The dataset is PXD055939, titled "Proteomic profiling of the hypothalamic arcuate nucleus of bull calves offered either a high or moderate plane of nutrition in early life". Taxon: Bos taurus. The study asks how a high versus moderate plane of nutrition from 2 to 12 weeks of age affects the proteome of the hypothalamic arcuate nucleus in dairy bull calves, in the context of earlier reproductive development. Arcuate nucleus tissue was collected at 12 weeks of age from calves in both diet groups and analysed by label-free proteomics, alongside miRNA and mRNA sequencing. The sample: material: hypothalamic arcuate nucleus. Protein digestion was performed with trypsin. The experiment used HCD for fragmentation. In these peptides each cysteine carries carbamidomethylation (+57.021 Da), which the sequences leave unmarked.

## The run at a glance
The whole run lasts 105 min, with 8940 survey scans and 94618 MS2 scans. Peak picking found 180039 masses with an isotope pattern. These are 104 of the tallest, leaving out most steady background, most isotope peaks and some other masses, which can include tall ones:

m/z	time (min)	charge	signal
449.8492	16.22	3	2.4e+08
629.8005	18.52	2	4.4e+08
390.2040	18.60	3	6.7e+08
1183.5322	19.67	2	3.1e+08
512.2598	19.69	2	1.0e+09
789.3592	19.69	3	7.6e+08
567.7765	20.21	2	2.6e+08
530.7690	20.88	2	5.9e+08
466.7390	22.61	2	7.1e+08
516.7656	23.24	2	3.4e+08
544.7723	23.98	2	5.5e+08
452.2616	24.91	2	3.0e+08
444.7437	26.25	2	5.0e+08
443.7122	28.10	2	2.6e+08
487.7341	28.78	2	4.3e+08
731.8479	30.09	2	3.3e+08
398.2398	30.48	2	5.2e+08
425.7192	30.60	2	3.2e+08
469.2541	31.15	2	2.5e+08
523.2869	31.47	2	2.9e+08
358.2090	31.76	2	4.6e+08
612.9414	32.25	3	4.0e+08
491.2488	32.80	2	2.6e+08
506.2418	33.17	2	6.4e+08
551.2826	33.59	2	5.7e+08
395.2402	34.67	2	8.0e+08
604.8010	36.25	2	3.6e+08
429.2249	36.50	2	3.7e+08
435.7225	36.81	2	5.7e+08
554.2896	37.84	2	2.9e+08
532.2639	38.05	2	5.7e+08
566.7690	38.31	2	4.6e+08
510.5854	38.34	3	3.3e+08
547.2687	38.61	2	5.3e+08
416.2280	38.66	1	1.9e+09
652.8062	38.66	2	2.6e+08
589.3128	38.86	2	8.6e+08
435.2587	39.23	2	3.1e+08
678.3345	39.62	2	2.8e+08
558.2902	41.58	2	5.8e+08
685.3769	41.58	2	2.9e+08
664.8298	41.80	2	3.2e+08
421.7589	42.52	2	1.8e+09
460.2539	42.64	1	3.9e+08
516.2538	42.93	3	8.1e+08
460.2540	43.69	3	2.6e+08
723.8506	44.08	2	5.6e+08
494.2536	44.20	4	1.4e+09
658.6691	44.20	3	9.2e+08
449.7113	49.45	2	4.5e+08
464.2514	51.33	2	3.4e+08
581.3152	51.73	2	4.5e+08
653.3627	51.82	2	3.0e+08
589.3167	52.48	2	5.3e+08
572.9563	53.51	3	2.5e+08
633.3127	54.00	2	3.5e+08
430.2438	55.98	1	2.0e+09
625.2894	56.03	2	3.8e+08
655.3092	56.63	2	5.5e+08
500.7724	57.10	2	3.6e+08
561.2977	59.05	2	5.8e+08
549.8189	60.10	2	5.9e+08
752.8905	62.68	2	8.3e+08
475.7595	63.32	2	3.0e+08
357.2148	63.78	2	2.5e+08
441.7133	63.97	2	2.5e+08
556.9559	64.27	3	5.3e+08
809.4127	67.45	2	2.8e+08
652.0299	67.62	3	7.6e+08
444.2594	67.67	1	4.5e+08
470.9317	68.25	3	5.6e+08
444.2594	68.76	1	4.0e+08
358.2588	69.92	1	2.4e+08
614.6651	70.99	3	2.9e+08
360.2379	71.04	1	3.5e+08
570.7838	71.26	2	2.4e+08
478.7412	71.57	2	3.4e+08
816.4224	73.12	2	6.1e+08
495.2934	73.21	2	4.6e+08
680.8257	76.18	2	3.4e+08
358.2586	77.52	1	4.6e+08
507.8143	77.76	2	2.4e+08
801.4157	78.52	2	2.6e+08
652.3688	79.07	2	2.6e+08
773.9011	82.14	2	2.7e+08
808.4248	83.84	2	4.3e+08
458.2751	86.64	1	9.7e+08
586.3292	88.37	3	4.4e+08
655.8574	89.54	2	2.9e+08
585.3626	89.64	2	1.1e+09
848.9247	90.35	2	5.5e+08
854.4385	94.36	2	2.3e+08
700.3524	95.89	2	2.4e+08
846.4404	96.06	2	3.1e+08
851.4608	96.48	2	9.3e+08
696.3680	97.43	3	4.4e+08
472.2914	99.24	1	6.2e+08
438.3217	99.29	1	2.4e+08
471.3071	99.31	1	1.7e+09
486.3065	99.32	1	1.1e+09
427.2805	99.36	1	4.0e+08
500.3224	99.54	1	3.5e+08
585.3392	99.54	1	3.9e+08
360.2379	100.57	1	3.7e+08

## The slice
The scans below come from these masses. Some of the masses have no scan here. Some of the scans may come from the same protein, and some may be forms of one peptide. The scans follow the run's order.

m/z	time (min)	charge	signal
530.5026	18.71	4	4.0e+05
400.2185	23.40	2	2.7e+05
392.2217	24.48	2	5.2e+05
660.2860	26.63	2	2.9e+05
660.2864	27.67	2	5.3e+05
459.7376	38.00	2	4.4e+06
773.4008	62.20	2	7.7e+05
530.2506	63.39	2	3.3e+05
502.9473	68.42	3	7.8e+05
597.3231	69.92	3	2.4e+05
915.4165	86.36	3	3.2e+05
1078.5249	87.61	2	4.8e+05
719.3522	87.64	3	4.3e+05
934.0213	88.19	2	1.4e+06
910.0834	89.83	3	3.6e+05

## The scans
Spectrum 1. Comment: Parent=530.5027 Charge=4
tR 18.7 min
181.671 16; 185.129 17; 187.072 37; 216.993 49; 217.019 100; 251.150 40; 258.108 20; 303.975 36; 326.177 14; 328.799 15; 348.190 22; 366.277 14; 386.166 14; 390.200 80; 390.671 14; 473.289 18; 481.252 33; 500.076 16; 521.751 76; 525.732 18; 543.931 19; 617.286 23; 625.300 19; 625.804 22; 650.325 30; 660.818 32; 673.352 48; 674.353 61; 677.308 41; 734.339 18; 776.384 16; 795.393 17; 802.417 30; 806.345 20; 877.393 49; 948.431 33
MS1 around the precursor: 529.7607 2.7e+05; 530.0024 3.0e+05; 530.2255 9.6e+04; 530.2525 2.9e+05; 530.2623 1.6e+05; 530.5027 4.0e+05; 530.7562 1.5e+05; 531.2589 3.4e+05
Peptide: GEELTYDYKFPIEDASNK
Match confidence: low
Runners-up: none
From: Histone-lysine N-methyltransferase (KMT2A, F1MHA1), if the peptide is right
Identified fragments:
b2	187.072
y3	348.190
y7	776.384
y13²⁺	795.393
b15-H2O²⁺	877.393

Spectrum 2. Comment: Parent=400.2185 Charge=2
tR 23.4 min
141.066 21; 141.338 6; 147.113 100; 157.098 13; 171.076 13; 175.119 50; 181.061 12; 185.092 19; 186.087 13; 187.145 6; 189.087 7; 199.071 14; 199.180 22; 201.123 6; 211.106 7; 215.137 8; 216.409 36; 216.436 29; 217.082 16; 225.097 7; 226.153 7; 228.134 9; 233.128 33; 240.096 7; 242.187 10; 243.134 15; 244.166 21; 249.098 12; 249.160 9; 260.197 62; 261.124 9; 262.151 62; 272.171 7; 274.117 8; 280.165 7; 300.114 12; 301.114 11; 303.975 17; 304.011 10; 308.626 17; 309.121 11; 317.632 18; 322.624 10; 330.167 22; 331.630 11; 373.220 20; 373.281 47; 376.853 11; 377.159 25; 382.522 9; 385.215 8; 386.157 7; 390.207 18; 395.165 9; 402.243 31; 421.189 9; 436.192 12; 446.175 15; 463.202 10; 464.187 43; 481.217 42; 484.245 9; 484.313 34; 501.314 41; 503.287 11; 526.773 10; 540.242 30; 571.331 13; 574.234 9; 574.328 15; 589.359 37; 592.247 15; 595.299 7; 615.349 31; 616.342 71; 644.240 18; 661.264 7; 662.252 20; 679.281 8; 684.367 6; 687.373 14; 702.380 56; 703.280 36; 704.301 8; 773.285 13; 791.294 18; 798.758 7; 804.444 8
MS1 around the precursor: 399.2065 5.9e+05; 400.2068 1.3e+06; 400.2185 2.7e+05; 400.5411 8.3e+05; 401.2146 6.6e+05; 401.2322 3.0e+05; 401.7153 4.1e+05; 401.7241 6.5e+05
Peptide: unknown

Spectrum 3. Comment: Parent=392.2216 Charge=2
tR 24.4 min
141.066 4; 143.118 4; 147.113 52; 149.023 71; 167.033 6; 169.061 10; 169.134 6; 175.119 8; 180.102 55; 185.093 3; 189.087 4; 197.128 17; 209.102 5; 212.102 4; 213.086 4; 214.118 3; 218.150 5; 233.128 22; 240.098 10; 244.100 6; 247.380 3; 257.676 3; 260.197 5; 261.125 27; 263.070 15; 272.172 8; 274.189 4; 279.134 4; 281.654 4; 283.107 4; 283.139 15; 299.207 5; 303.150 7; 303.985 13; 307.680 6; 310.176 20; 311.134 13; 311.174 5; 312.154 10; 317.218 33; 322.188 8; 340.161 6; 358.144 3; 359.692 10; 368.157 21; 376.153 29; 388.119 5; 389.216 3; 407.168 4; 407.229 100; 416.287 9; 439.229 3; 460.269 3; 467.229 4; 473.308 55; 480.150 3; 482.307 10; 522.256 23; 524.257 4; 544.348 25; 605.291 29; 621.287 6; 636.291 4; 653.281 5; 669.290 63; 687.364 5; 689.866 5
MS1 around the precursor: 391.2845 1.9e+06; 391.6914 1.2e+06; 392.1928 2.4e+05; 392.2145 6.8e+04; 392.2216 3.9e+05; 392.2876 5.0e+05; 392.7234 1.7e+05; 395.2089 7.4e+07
Peptide: [-17.0265]-QQAAALAK
Match confidence: fairly high
Runners-up: none
From: Thyroglobulin (TG, P01267)
Identified fragments:
y1	147.113
a2	212.102
y2	218.150
b2	240.098
a3	283.139
b3	311.134
y5	473.308
y6	544.348

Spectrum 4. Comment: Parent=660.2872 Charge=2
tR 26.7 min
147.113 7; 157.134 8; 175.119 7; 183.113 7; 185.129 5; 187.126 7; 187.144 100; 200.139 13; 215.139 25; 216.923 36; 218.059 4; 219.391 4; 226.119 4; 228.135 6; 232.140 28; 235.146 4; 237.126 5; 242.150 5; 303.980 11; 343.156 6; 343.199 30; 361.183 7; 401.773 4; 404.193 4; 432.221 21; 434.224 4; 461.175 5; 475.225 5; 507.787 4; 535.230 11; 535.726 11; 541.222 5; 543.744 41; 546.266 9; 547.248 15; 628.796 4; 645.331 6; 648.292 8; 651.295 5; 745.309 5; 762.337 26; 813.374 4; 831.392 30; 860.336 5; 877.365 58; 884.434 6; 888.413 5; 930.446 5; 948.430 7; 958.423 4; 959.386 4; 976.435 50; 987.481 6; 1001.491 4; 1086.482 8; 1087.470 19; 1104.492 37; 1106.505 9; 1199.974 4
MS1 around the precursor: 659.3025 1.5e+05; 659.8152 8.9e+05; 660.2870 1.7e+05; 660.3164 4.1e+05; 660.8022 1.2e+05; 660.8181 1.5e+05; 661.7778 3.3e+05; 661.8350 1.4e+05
Peptide: DGCGVGEVAAGN[+0.9840]GR
Match confidence: fairly high
Runners-up: none
From: Prefoldin subunit 3 (VBP1, Q2TBX2)
Identified fragments:
y1	175.119
y2	232.140
y4	404.193
y5	475.225
y6	546.266
y7	645.331
y9-H2O	813.374
y9	831.392
y10	930.446
y11	987.481

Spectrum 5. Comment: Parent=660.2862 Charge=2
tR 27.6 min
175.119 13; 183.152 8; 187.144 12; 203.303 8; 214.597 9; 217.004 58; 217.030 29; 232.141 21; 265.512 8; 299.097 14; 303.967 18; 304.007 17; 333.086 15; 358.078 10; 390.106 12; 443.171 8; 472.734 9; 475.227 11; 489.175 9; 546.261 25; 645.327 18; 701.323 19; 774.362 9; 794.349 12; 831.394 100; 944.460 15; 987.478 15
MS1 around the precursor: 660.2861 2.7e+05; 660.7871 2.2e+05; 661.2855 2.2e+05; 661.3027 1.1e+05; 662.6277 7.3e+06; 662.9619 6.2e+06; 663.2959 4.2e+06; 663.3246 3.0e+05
The same precursor as scan 4. Recurring here: that scan's y1, y2, y5, y6, y7, y9 and y11.
Peptide: DGCGVGEVAAGN[+0.9840]GR
Match confidence: high
Runners-up: none
From: Prefoldin subunit 3 (VBP1, Q2TBX2)
Identified fragments:
y1	175.119
y2	232.141
b3	333.086
b4	390.106
y5	475.227
b5	489.175
y6	546.261
y7	645.327
y9	831.394
y11	987.478

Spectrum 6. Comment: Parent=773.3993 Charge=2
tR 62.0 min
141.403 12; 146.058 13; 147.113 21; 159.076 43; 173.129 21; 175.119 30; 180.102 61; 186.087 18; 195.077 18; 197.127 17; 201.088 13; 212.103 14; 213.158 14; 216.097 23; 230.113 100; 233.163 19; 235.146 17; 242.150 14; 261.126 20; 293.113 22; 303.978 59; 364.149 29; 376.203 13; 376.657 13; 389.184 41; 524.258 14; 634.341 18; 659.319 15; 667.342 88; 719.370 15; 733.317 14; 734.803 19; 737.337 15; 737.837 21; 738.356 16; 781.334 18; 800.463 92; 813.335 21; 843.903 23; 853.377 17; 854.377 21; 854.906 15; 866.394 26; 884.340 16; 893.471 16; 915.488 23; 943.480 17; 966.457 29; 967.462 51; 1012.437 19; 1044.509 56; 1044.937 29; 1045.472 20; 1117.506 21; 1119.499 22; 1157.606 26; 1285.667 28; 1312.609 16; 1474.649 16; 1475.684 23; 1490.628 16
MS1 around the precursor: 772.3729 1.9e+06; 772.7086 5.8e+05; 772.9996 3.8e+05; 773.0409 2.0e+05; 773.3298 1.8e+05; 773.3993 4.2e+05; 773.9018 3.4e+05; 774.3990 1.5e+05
Peptide: LM[+15.9949]QIEDPTLLNSR
Match confidence: fairly high
Runners-up: none
From: Patatin like phospholipase domain containing 6 (PNPLA6, F1MJZ8)
Identified fragments:
y1	175.119
b2-CH4SO	197.127
b2	261.126
b3	389.184
y11-H2O²⁺	634.341
y7	800.463
y8	915.488
y10	1157.606
y11	1285.667

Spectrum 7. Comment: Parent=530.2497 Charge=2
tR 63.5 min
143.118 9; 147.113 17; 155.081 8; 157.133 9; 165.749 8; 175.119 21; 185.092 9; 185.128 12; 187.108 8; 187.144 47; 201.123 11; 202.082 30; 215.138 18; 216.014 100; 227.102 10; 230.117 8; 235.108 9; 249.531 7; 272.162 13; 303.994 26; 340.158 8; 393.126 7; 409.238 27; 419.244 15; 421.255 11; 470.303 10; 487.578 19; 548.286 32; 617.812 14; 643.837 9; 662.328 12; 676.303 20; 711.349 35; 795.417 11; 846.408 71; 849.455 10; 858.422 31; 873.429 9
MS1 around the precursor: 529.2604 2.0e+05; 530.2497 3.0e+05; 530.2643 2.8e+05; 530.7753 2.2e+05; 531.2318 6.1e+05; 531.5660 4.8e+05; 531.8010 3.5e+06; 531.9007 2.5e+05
Peptide: SNFYEIMR
Match confidence: high
Runners-up: none
From: Patatin like phospholipase domain containing 6 (PNPLA6, F1MJZ8)
Identified fragments:
y1	175.119
b2	202.082
y3	419.244
y4	548.286
y5	711.349
y6	858.422

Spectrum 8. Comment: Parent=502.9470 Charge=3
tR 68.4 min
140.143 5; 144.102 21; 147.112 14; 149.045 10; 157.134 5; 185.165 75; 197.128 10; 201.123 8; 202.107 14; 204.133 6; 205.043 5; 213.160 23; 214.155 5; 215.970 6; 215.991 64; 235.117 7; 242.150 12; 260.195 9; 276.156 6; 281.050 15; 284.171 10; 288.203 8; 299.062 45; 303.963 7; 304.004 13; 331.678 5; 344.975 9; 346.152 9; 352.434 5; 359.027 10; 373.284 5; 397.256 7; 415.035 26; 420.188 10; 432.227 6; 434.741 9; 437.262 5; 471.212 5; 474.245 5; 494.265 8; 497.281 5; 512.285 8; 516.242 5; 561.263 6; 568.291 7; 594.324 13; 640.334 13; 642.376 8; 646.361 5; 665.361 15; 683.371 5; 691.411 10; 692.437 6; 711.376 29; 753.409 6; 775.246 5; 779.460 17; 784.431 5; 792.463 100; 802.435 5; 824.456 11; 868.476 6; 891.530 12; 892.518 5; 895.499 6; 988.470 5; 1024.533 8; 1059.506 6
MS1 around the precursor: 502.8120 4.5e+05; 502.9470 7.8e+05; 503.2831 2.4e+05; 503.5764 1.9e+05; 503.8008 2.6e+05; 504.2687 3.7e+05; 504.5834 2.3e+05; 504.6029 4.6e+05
Peptide: QLLQEALAQDLHK
Match confidence: high
Runners-up: none
From: Aldehyde dehydrogenase family 3 member B1 (ALDH3B1, Q1JPA0)
Identified fragments:
y1	147.112
a2	214.155
b2	242.150
y2	284.171
y3	397.256
y4-H2O	494.265
y4	512.285
y10-NH3²⁺	568.291
b5-H2O	594.324
y5	640.334
b6-H2O	665.361
b6	683.371
y6	711.376
y7	824.456
y8	895.499
y9	1024.533

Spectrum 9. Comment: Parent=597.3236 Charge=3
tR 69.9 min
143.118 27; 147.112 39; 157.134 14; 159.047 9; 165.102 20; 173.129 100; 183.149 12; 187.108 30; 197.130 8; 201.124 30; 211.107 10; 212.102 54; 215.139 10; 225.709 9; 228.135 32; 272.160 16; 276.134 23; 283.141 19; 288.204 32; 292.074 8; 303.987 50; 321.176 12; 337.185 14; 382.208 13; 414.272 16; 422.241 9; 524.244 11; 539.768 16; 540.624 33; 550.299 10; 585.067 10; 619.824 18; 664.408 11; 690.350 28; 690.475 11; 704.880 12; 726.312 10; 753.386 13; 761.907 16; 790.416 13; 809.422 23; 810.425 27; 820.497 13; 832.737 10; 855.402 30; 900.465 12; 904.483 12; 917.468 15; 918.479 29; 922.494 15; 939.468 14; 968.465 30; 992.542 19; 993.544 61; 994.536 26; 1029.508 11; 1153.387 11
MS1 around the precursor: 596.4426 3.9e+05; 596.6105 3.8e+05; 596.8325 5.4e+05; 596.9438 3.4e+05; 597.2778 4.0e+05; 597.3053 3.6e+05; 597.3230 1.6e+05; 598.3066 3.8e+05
Peptide: GIPNAVISVEGVNHDIR
Match confidence: fairly high
Runners-up: none
From: Carboxypeptidase X, M14 family member 2 (CPXM2, A0AAA9SCB4)
Identified fragments:
a2	143.118
y2	288.204
b4	382.208
y15³⁺	540.624
y11²⁺	619.824
y13²⁺	704.880
y14²⁺	761.907
y7	810.425
y8	939.468

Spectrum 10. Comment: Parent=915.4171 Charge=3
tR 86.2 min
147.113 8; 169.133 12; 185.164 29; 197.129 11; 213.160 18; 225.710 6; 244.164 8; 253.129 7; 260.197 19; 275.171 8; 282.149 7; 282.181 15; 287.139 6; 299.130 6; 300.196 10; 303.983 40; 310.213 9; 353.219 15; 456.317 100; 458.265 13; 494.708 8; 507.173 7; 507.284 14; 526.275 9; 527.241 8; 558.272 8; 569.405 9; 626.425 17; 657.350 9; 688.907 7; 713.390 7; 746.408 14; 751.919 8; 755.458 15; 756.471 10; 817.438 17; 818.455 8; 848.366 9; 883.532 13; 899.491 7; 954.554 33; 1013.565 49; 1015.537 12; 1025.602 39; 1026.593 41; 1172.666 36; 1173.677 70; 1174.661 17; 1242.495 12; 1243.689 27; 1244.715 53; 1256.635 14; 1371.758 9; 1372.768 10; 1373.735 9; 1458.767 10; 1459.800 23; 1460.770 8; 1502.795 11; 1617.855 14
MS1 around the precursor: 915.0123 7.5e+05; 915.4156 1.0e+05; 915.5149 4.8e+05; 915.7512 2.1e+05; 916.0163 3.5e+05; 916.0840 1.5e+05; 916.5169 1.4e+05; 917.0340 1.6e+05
Peptide: M[+15.9949]TEEPLMCAYCVTEPVAGSDVAGIK
Match confidence: medium
Runners-up: MTEEPLM[+15.9949]CAYCVTEPVAGSDVAGIK - very low
From: Medium-chain specific acyl-CoA dehydrogenase, mitochondrial (ACADM, Q3SZB4)
Identified fragments for the leading candidate:
y1	147.113
y5²⁺	244.164
y2	260.197
y3-NH3	300.196
b4	507.173
y11²⁺	507.284
y8	746.408
y9	817.438
b7	848.366
y10-NH3	899.491
y11	1013.565
b10	1242.495
Probably co-isolated: VISASQAFAAQEGLPVLK, 2+, precursor 915.01. Ions: b2 213.160, y4 456.317, b5 458.265, y5 569.405, y6 626.425, y10 1025.602, y11 1172.666, y13 1371.758

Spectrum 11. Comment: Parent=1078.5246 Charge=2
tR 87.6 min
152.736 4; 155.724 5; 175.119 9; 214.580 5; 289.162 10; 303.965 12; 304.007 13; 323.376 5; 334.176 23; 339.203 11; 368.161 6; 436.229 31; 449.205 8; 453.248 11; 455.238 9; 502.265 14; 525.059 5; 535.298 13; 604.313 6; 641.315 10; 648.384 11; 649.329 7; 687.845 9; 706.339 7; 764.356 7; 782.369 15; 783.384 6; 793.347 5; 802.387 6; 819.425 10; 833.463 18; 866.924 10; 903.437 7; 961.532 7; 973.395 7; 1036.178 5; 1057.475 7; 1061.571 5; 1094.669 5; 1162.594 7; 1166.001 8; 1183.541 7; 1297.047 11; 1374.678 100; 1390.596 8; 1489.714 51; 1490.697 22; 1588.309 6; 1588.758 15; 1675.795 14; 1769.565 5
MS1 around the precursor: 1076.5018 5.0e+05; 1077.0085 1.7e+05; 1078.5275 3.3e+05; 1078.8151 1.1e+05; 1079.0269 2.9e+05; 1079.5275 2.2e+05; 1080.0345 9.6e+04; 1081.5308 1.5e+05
Peptide: LGYFSVDPDSNQGQLVFNR
Match confidence: high
Runners-up: none
From: Glutamine--tRNA ligase (QARS1, Q3MHH4)
Identified fragments:
y1	175.119
y2	289.162
b3	334.176
int(GYF)	368.161
y3	436.229
int(FSVD)	449.205
y4	535.298
y5	648.384
b6-H2O	649.329
y12²⁺	687.845
b7-H2O	764.356
b7	782.369
y7	833.463
y16-NH3²⁺	903.437
y8	961.532
y10	1162.594
y12	1374.678
y13	1489.714
y14	1588.758
y15	1675.795

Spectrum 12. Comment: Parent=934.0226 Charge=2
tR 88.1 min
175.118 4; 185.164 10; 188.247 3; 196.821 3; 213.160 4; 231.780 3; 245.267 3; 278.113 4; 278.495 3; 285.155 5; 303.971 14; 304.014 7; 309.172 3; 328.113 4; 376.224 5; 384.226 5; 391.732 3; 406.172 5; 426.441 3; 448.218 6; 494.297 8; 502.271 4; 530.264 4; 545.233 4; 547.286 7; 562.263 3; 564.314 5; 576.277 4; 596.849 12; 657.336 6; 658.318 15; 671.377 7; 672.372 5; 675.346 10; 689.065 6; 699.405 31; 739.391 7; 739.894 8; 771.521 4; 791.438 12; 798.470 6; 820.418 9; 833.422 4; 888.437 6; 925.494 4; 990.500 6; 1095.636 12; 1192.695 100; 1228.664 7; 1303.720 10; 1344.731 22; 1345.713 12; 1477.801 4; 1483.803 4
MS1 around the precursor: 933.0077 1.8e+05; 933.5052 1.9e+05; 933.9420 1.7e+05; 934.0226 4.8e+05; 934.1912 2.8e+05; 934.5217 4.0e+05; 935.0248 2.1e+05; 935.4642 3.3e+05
Peptide: no confident match

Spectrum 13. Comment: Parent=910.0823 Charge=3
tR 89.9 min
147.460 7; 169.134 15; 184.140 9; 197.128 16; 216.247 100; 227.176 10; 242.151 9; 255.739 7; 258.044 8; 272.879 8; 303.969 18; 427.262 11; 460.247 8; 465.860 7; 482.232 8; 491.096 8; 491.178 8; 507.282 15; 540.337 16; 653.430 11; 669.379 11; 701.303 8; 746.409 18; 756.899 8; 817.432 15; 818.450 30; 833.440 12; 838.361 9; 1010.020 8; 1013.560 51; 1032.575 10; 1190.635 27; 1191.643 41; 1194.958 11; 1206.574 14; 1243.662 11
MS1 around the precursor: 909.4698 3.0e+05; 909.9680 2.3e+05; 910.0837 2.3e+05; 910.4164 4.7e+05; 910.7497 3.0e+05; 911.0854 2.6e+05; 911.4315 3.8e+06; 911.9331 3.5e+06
Peptide: MTEEPLMCAYCVTEPVAGSDVAGIK
Match confidence: low
Runners-up: none
From: Medium-chain specific acyl-CoA dehydrogenase, mitochondrial (ACADM, Q3SZB4), if the peptide is right
Identified fragments:
int(AGI)	242.151
b4	491.178
y11²⁺	507.282
y8	746.409
y9	817.432
y11	1013.560
y13	1243.662

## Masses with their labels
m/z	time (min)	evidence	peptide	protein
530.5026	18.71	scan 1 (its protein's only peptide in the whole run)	GEELTYDYKFPIEDASNK (uncertain)	KMT2A, if the peptide is right (rests on one peptide)
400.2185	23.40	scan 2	unknown	-
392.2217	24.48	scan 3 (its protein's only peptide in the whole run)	[-17.0265]-QQAAALAK	TG (rests on one peptide)
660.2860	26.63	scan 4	DGCGVGEVAAGN[+0.9840]GR	VBP1
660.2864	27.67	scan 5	DGCGVGEVAAGN[+0.9840]GR	VBP1
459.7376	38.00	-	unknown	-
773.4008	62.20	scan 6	LM[+15.9949]QIEDPTLLNSR	PNPLA6
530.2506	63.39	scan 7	SNFYEIMR	PNPLA6
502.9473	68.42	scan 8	QLLQEALAQDLHK	ALDH3B1
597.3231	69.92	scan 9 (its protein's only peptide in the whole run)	GIPNAVISVEGVNHDIR	CPXM2 (rests on one peptide)
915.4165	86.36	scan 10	M[+15.9949]TEEPLMCAYCVTEPVAGSDVAGIK (site uncertain)	ACADM
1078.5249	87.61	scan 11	LGYFSVDPDSNQGQLVFNR	QARS1
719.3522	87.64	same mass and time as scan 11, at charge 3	LGYFSVDPDSNQGQLVFNR	QARS1
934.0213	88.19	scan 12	unknown	-
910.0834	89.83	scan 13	MTEEPLMCAYCVTEPVAGSDVAGIK (uncertain)	ACADM, if the peptide is right

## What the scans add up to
- Scans 6 and 7: 2 peptides of Patatin like phospholipase domain containing 6 (PNPLA6, F1MJZ8). These scans cover residues 514-526 and 609-616 of its 1377 residues.